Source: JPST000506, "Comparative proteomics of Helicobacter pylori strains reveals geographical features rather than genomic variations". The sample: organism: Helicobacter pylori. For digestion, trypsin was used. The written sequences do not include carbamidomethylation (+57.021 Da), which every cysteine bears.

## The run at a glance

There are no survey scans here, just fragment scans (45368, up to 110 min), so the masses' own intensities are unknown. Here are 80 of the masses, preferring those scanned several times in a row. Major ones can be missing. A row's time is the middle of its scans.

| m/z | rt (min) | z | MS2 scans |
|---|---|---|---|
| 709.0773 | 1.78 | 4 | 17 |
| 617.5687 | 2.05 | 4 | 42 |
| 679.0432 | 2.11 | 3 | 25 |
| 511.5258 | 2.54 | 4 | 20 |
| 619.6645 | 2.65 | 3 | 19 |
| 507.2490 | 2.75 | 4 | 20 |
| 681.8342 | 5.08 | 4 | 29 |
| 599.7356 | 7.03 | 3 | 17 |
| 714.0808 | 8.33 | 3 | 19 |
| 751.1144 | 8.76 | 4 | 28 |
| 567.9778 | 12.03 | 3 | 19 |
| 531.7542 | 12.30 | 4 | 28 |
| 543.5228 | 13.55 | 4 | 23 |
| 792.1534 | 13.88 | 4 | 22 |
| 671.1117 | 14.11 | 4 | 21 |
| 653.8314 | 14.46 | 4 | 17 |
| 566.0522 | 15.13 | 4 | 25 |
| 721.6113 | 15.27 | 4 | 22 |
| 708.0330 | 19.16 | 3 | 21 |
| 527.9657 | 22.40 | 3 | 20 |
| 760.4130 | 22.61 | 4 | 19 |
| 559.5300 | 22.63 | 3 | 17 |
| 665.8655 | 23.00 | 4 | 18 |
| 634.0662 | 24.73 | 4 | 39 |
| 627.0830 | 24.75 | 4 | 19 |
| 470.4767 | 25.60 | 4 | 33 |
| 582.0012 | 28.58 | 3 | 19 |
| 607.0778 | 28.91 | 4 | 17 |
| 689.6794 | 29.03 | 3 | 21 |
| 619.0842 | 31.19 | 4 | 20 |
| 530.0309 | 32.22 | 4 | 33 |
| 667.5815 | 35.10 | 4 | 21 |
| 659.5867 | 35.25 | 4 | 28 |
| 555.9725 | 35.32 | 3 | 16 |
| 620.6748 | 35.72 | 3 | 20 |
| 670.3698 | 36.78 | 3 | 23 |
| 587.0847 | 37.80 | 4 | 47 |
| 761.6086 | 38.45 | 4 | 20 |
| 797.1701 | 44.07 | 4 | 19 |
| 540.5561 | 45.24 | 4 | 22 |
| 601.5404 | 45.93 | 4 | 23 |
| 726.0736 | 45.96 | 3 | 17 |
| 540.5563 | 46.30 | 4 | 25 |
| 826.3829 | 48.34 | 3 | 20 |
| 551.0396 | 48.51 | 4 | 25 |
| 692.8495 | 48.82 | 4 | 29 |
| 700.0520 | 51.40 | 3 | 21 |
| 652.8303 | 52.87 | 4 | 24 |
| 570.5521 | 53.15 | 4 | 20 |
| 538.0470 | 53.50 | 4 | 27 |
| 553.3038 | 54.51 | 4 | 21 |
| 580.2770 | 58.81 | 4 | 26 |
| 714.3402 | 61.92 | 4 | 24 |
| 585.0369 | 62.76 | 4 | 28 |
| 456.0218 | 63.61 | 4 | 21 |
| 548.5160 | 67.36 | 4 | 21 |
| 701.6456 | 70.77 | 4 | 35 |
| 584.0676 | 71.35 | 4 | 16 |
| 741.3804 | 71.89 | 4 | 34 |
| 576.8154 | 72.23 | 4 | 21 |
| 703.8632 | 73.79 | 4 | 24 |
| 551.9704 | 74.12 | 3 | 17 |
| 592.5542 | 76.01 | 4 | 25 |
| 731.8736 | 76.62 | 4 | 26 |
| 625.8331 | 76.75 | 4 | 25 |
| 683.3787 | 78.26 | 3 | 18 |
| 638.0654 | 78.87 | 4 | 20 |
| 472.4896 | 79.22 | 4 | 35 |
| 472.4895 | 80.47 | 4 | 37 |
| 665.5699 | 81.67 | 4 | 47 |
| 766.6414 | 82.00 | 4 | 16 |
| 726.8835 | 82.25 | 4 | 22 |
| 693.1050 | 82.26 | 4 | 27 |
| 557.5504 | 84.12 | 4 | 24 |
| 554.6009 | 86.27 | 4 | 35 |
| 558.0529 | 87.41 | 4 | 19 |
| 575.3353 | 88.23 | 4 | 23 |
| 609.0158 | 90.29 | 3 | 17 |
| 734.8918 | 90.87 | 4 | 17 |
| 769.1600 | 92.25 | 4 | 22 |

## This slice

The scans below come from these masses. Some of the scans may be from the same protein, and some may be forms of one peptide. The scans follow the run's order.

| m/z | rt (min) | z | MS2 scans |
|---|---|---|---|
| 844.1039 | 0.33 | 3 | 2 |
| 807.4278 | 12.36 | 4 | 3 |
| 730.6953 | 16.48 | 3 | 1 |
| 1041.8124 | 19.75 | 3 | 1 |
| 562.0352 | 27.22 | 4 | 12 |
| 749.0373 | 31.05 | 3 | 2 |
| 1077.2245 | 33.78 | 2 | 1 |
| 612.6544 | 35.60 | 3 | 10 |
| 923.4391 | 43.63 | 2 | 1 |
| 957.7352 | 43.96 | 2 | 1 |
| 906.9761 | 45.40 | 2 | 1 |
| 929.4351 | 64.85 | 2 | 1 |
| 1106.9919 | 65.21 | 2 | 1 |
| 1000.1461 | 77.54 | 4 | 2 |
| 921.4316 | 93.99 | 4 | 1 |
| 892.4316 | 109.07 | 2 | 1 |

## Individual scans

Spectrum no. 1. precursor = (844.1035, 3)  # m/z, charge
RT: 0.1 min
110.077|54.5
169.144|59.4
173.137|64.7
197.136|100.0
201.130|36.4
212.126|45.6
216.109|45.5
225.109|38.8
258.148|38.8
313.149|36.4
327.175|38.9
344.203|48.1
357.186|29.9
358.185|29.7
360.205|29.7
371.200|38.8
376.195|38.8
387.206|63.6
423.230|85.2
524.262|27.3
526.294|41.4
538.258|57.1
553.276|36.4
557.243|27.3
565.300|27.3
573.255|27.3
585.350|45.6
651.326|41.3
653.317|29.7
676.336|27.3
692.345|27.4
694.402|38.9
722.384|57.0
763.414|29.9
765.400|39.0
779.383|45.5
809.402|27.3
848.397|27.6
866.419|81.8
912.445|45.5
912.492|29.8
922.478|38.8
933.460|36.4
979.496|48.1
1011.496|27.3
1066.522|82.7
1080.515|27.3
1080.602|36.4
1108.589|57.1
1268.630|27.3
Fragment ions: y3 +FEK (423.230), y4 +D (538.258), y5 +L (651.326), y7 +GA (779.383), y8 +S (866.419), y9 +L (979.496), y10 +S (1066.522), b2 +PV (197.136), b3 +F (344.203), b6 +ALG (585.350), b7 +H (722.384), b8 +S (809.402), b9 +L (922.478), b11 +GE (1108.589), y2-H2O (258.148), y8-H2O (848.397), y13-H2O²⁺ (653.317), a7 (694.402)
Peptide candidates:
1. PVFALGHSLGEVSAVSLSGALDFEK 99%
From: Malonyl CoA-acyl carrier protein transacylase (fabD, A0ABD6HIH2)

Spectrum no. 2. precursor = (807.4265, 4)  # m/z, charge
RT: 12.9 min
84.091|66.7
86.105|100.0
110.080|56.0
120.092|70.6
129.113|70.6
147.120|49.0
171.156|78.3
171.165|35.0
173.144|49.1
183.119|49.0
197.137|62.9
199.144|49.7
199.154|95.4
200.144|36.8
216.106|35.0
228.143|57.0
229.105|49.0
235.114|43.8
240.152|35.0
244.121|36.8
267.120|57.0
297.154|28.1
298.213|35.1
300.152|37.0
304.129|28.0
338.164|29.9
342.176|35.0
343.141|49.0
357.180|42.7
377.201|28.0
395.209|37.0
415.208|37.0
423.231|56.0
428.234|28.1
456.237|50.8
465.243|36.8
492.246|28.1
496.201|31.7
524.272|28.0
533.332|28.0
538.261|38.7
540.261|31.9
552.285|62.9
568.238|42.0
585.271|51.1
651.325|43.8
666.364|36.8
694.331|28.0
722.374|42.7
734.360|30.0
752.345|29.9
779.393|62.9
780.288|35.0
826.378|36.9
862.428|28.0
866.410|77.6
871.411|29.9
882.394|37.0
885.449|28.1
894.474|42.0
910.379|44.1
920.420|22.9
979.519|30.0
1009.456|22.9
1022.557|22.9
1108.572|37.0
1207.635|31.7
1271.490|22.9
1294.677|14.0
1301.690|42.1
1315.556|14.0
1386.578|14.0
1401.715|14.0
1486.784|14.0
Compared with scan 1, this peptide measures about 696.39 Da heavier. Shared peaks include scan 1's y3, y4, y5, y7 and y8.
Fragment ions: y3 +FEK (423.231), y4 +D (538.261), y5 +L (651.325), y6 +A (722.374), y7 +G (779.393), y8 +S (866.410), y9 +L (979.519), b3 +QVN (342.176), b5 +GG (456.237), b6-NH3 (552.285), b10-H2O (1022.557), b12-NH3 (1207.635), b14-NH3 (1401.715), b18-NH3²⁺ (894.474), a2 (200.144), int LGE (300.152), int GALD (357.180), int LGHS (395.209)
Peptide candidates:
1. QVNGGLKPVFALGHSLGEVSAVSLSGALDFEK 90%
From: Malonyl CoA-acyl carrier protein transacylase (fabD, A0ABD6HIH2)

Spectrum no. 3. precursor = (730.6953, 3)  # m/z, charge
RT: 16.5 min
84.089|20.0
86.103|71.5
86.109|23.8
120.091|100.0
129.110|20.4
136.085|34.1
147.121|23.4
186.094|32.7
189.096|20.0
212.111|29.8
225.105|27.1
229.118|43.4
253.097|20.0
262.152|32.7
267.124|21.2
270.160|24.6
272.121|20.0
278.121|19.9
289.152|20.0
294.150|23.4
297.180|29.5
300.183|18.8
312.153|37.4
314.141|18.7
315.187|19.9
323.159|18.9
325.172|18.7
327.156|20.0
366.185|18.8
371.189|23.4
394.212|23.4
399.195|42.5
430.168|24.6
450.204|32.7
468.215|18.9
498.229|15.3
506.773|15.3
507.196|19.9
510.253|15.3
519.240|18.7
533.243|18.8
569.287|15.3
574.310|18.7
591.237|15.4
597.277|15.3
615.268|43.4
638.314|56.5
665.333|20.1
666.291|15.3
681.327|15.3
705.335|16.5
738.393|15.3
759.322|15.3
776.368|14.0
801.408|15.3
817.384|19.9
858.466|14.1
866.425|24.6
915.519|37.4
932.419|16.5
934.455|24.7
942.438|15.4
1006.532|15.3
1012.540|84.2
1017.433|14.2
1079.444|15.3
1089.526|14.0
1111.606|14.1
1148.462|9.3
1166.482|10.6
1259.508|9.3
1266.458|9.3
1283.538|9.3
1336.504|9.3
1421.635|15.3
Fragment ions: y5 (574.310), y8 +GLN (858.466), y9 +G (915.519), y10 +P (1012.540), y10²⁺ (506.773), y11 +V (1111.606), b3 +[Gln->pyro-Glu]-QSL (312.153), b4 +S (399.195), b9 (932.419), b10 +F (1079.444), b3-H2O (294.150), b5-H2O (468.215), b6-H2O (615.268), a4 (371.189), int NQA (314.141)
Peptide candidates:
1. [Gln->pyro-Glu]-QSLSSFANNFVPGGLNQALDK 90%
From: Toxin (F7218_05675, A0A7K1P1H8)

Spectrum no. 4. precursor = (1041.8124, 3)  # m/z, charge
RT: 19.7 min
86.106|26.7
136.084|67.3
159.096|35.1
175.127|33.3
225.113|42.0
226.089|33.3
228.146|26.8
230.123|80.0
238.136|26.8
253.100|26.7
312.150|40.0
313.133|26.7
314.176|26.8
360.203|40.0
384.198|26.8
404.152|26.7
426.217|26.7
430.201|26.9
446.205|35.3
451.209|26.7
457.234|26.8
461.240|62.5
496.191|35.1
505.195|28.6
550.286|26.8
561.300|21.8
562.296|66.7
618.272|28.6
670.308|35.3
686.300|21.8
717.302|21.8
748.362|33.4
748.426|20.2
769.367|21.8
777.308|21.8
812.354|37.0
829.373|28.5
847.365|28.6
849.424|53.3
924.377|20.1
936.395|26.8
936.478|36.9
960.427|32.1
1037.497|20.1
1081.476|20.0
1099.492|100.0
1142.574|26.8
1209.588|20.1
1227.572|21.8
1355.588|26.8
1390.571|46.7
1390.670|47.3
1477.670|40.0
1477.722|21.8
Fragment ions: y3 +NAR (360.203), y4 +T (461.240), y5 +T (562.296), y6 +W (748.362), y7 +T (849.424), y8 +S (936.478), y9 +Y (1099.492), y10 +K (1227.572), y11 +Y (1390.670), y12 +S (1477.722), b8 (847.365), b9 +L (960.427), y2-H2O (228.146), y9-H2O (1081.476), y10-H2O (1209.588), b8-H2O (829.373), b11-H2O (1142.574), int SMIN (446.205)
Peptide candidates:
1. TQISSNDTLLSMINQSYKYSTWTTNAR 90%
From: a variant or close relative of Toxin (F7218_05675, A0A7K1P1H8)

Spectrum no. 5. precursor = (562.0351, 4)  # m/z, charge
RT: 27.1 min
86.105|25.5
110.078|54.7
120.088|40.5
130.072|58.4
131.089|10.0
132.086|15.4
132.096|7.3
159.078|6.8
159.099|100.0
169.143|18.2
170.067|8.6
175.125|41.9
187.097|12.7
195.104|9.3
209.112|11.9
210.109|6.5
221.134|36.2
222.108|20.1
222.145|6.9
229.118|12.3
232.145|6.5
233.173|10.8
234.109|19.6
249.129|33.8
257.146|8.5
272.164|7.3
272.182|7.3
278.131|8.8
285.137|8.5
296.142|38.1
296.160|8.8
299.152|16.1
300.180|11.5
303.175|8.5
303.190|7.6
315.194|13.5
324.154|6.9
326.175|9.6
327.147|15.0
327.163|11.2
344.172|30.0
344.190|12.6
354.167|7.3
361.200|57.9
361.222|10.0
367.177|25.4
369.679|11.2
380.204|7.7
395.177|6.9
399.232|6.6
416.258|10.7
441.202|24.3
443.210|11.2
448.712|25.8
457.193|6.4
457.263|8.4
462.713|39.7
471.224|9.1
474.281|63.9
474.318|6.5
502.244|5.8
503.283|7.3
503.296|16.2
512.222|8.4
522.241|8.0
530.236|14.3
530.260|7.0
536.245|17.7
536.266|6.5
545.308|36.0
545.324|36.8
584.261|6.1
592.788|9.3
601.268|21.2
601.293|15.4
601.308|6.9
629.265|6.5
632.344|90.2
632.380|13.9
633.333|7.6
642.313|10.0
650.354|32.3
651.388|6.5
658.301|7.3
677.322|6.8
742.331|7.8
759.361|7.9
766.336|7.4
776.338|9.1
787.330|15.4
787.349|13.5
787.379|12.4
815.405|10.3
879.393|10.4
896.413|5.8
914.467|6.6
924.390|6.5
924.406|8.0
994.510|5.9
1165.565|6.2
Fragment ions: y1 +R (175.125), y2 +W (361.200), y3 +L (474.281), y4 +A (545.324), y5 +S (632.344), b2 +TG (159.078), b3 +H (296.142), b4 +A (367.177), b5 +Y (530.236), b6 +A (601.268), b7 +W (787.349), b8 +H (924.406), b8²⁺ (462.713), b9²⁺ +F (536.245), b10²⁺ +L (592.788), b11²⁺ +V (642.313), y2-NH3 (344.172), y3-NH3 (457.263), b3-H2O (278.131), b5-H2O (512.222), b11-H2O²⁺ (633.333), a5 (502.244), a7 (759.361), a8 (896.413), int SAL (272.164), int HAYA (443.210)
Peptide candidates:
1. TGHAYAWHFLVSGWSALWR 99%
From: Acetone carboxylase subunit alpha (B0X69_01210, A0A0B2EK84)

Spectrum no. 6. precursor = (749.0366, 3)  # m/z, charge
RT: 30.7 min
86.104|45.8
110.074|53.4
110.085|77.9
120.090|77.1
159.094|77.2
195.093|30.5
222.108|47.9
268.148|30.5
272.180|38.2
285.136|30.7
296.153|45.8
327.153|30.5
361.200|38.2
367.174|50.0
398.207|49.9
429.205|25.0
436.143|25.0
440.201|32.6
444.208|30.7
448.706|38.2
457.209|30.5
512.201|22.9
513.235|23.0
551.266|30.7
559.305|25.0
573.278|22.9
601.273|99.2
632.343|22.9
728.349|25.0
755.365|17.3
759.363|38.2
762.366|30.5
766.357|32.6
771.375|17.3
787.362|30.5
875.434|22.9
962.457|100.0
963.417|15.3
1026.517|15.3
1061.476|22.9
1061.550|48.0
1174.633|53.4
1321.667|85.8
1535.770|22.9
Same neutral mass as scan 5, in a different charge state, but 4 min later. The peaks in common include that scan's b4, b6, b7, y2 and y5.
Fragment ions: y2 +WR (361.200), y5 +SAL (632.343), y7 +GW (875.434), y8 +S (962.457), y9 +V (1061.550), y10 +L (1174.633), y11 +F (1321.667), b4 (367.174), b6 +YA (601.273), b7 +W (787.362), a3 (268.148), a6 (573.278), a7 (759.363), W immonium (159.094)
Peptide candidates:
1. TGHAYAWHFLVSGWSALWR 99%
From: Acetone carboxylase subunit alpha (B0X69_01210, A0A0B2EK84)

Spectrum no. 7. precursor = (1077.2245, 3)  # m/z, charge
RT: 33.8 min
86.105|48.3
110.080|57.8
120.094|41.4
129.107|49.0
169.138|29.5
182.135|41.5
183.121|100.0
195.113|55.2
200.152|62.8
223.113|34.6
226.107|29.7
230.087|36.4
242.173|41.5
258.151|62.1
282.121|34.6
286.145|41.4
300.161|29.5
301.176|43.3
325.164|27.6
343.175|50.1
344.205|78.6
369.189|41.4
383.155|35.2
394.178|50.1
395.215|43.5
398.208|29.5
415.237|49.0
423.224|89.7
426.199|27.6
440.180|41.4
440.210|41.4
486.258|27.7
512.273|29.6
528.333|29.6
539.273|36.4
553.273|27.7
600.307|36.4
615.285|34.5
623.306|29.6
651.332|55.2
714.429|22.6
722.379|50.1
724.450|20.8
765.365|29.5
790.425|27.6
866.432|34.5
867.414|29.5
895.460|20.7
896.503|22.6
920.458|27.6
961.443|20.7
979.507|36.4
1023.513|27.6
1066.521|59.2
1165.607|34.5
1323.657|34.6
Fragment ions: y3 +FEK (423.224), y5 +LD (651.332), y6 +A (722.379), y8 +SG (866.432), y9 +L (979.507), y10 +S (1066.521), y11 +V (1165.607), y13 +SA (1323.657), b3 +QVD (343.175), b8²⁺ (398.208), y2-H2O (258.151), b4-NH3 (383.155), b5-NH3 (440.180), b6-NH3 (553.273), b10-H2O²⁺ (512.273), b21-NH3²⁺ (1023.513), int GHS (282.121), int PVFA (415.237)
Peptide candidates:
1. QVDGGLKPVFALGHSLGEVSAVSLSGALDFEK selected as M+2 80%
2. Q[Deamidated]VDGGLKPVFALGHSLGEVSAVSLSGALDFEK selected as M+1 10%
Either deamidation, or the instrument picked a heavier isotope.
From: Malonyl CoA-acyl carrier protein transacylase (fabD, A0ABD6HIH2) (or a close relative)

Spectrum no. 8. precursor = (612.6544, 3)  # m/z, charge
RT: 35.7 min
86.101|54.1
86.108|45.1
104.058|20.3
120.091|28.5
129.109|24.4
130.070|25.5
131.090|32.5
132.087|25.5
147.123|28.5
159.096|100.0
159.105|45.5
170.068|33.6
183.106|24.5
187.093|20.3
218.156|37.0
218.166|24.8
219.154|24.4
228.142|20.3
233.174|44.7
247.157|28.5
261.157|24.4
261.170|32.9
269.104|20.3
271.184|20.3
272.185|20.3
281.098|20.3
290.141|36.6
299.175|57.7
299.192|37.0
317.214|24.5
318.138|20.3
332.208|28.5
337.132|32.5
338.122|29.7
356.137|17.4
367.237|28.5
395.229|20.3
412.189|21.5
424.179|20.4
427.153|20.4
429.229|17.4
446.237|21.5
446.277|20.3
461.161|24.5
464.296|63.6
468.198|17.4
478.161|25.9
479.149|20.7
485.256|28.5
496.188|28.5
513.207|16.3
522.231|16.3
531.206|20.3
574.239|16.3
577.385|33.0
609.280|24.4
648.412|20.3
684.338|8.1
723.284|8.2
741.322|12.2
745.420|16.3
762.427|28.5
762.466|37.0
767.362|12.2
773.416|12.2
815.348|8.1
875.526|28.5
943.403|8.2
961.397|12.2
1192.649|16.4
Fragment ions: y2 +AK (218.156), y3 +V (317.214), y4 +F (464.296), y5 +L (577.385), y6 +A (648.412), y7 +N (762.466), y8 +L (875.526), y10 +MW (1192.649), b6 (531.206), b9 +LMW (961.397), y4-H2O (446.277), y7-NH3 (745.420), b5-NH3 (427.153), b6-H2O (513.207), b9-H2O (943.403)
Peptide candidates:
1. SAGNNSLMWLNALFVAK 70%
2. SAGNNSIMWLNALFVAK 25%
These differ only by I and L, which have the same mass.
From: Toxin (F7218_05675, A0A7K1P1H8)

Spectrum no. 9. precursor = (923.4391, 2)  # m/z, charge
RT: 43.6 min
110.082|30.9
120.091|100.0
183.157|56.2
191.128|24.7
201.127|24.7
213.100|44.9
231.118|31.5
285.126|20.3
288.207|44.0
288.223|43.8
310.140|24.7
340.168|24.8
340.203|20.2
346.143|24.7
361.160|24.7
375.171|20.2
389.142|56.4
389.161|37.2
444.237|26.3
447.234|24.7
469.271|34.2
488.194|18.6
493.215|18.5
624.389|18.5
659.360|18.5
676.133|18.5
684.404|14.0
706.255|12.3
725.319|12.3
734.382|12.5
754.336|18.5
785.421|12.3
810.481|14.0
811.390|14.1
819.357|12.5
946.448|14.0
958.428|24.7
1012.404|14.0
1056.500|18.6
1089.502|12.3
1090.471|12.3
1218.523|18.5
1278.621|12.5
Fragment ions: y6 (734.382), b2 +SL (201.127), b4 +YE (493.215), b6 +NF (754.336)
Peptide candidates:
1. SLYENFMQVESEIEK 80%
From: DEAD/DEAH box helicase (F7218_02880, A0A7K1P023), if the peptide is right

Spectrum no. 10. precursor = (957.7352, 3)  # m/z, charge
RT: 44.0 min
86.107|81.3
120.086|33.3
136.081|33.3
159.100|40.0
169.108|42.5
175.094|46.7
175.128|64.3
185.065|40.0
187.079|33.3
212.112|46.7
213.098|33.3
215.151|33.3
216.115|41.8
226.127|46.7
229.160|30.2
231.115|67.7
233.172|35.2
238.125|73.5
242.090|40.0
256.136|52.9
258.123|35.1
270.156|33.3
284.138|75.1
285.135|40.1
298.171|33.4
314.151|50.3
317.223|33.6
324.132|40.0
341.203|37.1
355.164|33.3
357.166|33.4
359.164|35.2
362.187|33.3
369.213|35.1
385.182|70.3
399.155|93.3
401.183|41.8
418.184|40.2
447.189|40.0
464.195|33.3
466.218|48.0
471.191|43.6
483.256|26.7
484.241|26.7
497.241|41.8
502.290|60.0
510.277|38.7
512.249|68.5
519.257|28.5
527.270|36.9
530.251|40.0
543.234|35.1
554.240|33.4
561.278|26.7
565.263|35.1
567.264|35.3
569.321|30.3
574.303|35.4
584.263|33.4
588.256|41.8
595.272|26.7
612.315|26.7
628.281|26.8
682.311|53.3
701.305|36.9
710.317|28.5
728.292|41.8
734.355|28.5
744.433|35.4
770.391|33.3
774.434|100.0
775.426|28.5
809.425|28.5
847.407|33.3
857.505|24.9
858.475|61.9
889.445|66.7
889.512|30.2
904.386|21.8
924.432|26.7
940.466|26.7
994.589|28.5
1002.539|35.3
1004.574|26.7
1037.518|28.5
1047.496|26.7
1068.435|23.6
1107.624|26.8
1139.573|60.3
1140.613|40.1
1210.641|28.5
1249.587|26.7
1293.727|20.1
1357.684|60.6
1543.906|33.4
Fragment ions: y9²⁺ (567.264), b4 (466.218), b6 +M[Oxidation]P (710.317), b10²⁺ (595.272), b12²⁺ +DP (701.305), a6 (682.311), Y immonium (136.081)
Peptide candidates:
1. EAQHM[Oxidation]PKGFFDPYSSNLNHWDSTF 60%
2. GGSGGSYGRGSRGGSGGSYGGGGSGGGYGGGSGSR selected as M+1 5%
More than one sequence is compatible with the scan.
From: Lipoprotein (DD776_00690, A0A083YEX5), if the peptide is right

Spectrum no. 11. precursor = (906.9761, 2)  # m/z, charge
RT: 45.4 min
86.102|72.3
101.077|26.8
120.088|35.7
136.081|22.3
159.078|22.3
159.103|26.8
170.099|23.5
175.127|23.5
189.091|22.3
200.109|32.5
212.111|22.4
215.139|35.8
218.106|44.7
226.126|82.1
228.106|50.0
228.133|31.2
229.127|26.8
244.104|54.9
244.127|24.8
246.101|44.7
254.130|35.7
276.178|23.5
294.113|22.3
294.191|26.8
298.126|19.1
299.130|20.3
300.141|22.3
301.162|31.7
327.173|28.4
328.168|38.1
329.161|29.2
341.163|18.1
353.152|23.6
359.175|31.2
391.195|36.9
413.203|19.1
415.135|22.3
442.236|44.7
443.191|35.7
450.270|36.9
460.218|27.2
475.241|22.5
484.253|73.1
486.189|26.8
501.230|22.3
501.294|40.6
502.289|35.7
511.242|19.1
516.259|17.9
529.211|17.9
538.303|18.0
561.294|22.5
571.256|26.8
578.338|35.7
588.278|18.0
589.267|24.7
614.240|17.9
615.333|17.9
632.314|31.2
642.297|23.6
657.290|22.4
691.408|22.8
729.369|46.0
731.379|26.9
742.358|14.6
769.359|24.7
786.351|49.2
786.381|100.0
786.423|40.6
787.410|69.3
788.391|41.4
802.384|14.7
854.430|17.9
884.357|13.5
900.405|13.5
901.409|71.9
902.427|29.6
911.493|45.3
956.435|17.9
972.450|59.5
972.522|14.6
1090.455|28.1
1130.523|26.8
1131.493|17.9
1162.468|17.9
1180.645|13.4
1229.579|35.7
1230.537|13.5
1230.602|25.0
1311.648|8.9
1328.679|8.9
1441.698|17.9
Fragment ions: y2 +FK (294.191), y4 +GV (450.270), y5 +Q (578.338), y6 +I (691.408), y8 +GY (911.493), y11 +GLV (1180.645), b2 +TS (189.091), b3 +G (246.101), b8 (802.384), b9 +V (901.409), y5-NH3 (561.294), b3-H2O (228.106), b4-H2O (299.130), b6-H2O (614.240), a3 (218.106), b9 iso1 (902.427)
Peptide candidates:
1. TSGAEWGLVGYIQGVFK selected as M+1 99%
From: Toxin (F7218_05675, A0A7K1P1H8)

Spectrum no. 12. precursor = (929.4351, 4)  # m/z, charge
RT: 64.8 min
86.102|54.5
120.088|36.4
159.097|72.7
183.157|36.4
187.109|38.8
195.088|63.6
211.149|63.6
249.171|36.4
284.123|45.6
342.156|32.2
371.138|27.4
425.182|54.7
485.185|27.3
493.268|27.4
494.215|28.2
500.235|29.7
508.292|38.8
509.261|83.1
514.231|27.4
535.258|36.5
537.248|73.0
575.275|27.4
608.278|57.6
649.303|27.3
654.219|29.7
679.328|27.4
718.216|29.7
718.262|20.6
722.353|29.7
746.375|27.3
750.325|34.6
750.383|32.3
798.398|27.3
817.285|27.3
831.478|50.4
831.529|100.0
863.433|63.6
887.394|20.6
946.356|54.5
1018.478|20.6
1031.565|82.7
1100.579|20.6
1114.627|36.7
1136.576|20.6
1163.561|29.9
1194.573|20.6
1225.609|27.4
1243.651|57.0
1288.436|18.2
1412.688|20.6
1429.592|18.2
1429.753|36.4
Fragment ions: y4 (508.292), y7 +PLL (831.529), y9 +AE (1031.565), b5 (537.248), b6 +A (608.278), b7 +A (679.328), b8 +A (750.325), b9 +I (863.433), b11 +WN (1163.561), y10-CH4SO (1114.627), y12-CH4SO (1429.753), a8 (722.353), int PEG (284.123)
Peptide candidates:
1. DGLNHAAAIWNPEGDM[Oxidation]GDVEIWEM[Oxidation]AEPLLYLGR 90%
From: Acetone carboxylase subunit alpha (B0X69_01210, A0A0B2EK84)

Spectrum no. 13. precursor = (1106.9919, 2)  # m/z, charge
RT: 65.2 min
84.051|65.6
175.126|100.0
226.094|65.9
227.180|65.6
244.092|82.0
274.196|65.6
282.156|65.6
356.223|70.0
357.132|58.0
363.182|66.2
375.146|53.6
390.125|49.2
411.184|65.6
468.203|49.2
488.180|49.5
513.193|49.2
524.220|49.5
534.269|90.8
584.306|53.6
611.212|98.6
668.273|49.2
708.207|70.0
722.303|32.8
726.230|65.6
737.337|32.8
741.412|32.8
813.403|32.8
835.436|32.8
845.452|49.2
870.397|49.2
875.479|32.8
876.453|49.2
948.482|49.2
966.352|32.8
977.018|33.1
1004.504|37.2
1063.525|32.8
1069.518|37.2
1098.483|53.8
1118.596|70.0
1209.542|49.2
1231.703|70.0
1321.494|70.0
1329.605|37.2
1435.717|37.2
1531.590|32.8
Fragment ions: -
Peptide candidates: no peptide assigned

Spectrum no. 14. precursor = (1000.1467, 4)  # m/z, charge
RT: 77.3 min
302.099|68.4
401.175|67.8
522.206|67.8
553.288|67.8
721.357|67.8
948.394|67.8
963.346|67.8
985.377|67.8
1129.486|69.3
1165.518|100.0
Fragment ions: y5 (553.288), y7 +PA (721.357), y11 (1129.486)
Peptide candidates:
1. MVWGAHDWTM[Oxidation]FFMGNGYMNSDWGMMGGYPAASGYR 15%
2. M[Oxidation]VWGAHDWTMFFMGNGYMNSDWGMMGGYPAASGYR 15%
3. MVWGAHDWTMFFMGNGYMNSDWGM[Oxidation]MGGYPAASGYR 10%
4. MVWGAHDWTMFFM[Oxidation]GNGYMNSDWGMMGGYPAASGYR 10%
The fragments leave the site open.
From: Acetone carboxylase subunit alpha (B0X69_01210, A0A0B2EK84), if the peptide is right

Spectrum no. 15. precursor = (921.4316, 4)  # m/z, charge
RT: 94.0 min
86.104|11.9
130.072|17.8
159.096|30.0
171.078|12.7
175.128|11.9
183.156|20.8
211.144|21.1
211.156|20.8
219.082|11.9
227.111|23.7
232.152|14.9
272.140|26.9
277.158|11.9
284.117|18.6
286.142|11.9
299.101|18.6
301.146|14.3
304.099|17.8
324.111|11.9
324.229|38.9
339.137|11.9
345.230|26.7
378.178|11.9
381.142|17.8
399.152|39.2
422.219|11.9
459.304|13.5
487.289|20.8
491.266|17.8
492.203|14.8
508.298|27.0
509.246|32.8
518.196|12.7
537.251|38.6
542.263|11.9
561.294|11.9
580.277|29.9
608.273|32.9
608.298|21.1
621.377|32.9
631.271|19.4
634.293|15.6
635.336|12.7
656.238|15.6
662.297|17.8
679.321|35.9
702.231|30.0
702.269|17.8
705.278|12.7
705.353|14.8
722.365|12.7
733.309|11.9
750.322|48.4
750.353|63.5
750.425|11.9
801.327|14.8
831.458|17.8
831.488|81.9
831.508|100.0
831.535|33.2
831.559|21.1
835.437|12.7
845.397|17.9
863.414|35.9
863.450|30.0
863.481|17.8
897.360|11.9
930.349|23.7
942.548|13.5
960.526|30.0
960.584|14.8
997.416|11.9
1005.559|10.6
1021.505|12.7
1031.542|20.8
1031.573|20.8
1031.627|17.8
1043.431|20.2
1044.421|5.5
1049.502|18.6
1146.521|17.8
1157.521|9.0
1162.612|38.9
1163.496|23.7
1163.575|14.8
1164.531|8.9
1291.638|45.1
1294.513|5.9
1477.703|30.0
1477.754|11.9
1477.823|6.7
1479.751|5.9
Compared with scan 12, the neutral mass is about 32.01 Da lighter. Recurring here: scan 12's b5, b6, b7, b9, b11, y4 and y9.
Fragment ions: y3 +LGR (345.230), y4 +Y (508.298), y5 +L (621.377), y7 +PL (831.508), y8 +E (960.526), y9 +A (1031.573), y10 +M (1162.612), y11 +E (1291.638), y12 +W (1477.754), b3 +DGL (286.142), b5 +NH (537.251), b6 +A (608.273), b7 +A (679.321), b8 +A (750.353), b9 +I (863.450), b10 +W (1049.502), b11 +N (1163.575), y4-NH3 (491.266), y8-H2O (942.548), b7-NH3 (662.297), b8-NH3 (733.309), b9-H2O (845.397), b10-H2O (1031.542), b11-NH3 (1146.521), a5 (509.246), a6 (580.277), a8 (722.365), a9 (835.437), int GDM (304.099), int PLL (324.229), int PEGD (399.152), int GLNH (422.219), int PLLY (487.289)
Peptide candidates:
1. DGLNHAAAIWNPEGDMGDVEIWEMAEPLLYLGR 99%
From: Acetone carboxylase subunit alpha (B0X69_01210, A0A0B2EK84)

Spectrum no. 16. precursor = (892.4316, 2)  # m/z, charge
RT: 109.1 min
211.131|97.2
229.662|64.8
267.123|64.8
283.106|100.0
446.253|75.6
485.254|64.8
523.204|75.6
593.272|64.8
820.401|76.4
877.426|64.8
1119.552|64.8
Fragment ions: y5 (593.272), y7 +NI (820.401), y8 +G (877.426), y11 +GNA (1119.552)
Peptide candidates:
1. LEHERGNAGNIESQ[Deamidated]TK 25%
2. LEHERGNAGN[Deamidated]IESQTK 20%
3. LEHERGNAGNIESQTK selected as M+1 20%
4. LEHERGN[Deamidated]AGNIESQTK 5%
From: DUF3519 domain-containing protein (HGK51_00980, A0ABD7CBX0), if the peptide is right

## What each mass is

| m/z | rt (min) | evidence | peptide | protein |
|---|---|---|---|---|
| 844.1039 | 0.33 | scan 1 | PVFALGHSLGEVSAVSLSGALDFEK | fabD |
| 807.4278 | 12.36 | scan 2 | QVNGGLKPVFALGHSLGEVSAVSLSGALDFEK | fabD |
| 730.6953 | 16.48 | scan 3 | [Gln->pyro-Glu]-QSLSSFANNFVPGGLNQALDK | Toxin (A0A7K1P1H8) |
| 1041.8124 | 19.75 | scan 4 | TQISSNDTLLSMINQSYKYSTWTTNAR | a variant or close relative of Toxin (A0A7K1P1H8) |
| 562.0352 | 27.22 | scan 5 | TGHAYAWHFLVSGWSALWR | Acetone carboxylase subunit alpha (A0A0B2EK84) |
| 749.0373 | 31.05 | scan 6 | TGHAYAWHFLVSGWSALWR | Acetone carboxylase subunit alpha (A0A0B2EK84) |
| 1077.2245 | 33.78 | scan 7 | QVDGGLKPVFALGHSLGEVSAVSLSGALDFEK selected as M+2 (uncertain) | fabD (or a close relative) |
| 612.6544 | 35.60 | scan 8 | SAGNNSLMWLNALFVAK (I or L uncertain) | Toxin (A0A7K1P1H8) |
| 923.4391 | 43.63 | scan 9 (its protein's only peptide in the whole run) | SLYENFMQVESEIEK (uncertain) | DEAD/DEAH box helicase (A0A7K1P023), if the peptide is right (rests on one peptide) |
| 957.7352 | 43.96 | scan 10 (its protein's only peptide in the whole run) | EAQHM[Oxidation]PKGFFDPYSSNLNHWDSTF (uncertain) | Lipoprotein (A0A083YEX5), if the peptide is right (rests on one peptide) |
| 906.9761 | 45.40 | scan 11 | TSGAEWGLVGYIQGVFK selected as M+1 | Toxin (A0A7K1P1H8) |
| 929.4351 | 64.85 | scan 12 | DGLNHAAAIWNPEGDM[Oxidation]GDVEIWEM[Oxidation]AEPLLYLGR | Acetone carboxylase subunit alpha (A0A0B2EK84) |
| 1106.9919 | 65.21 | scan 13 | unlabelled | - |
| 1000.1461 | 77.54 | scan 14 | MVWGAHDWTM[Oxidation]FFMGNGYMNSDWGMMGGYPAASGYR (only a guess) | Acetone carboxylase subunit alpha (A0A0B2EK84), if the peptide is right |
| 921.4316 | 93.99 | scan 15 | DGLNHAAAIWNPEGDMGDVEIWEMAEPLLYLGR | Acetone carboxylase subunit alpha (A0A0B2EK84) |
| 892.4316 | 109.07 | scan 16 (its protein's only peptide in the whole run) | LEHERGNAGNIESQ[Deamidated]TK (only a guess) | DUF3519 domain-containing protein (A0ABD7CBX0), if the peptide is right (rests on one peptide) |

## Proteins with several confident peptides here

- Scans 1, 2 and 7: 3 peptides of Malonyl CoA-acyl carrier protein transacylase (fabD, A0ABD6HIH2). These scans cover residues 78-109 of its 309 residues. 1 of the peptides could also come from a close relative.
- Scans 3, 4, 8 and 11: 4 peptides of Toxin (F7218_05675, A0A7K1P1H8) or of its close relatives.
- Scans 5, 6, 12 and 15: 2 peptides of Acetone carboxylase subunit alpha (B0X69_01210, A0A0B2EK84). These scans cover residues 382-400 and 457-489 of its 765 residues. Scan 14 may belong here too.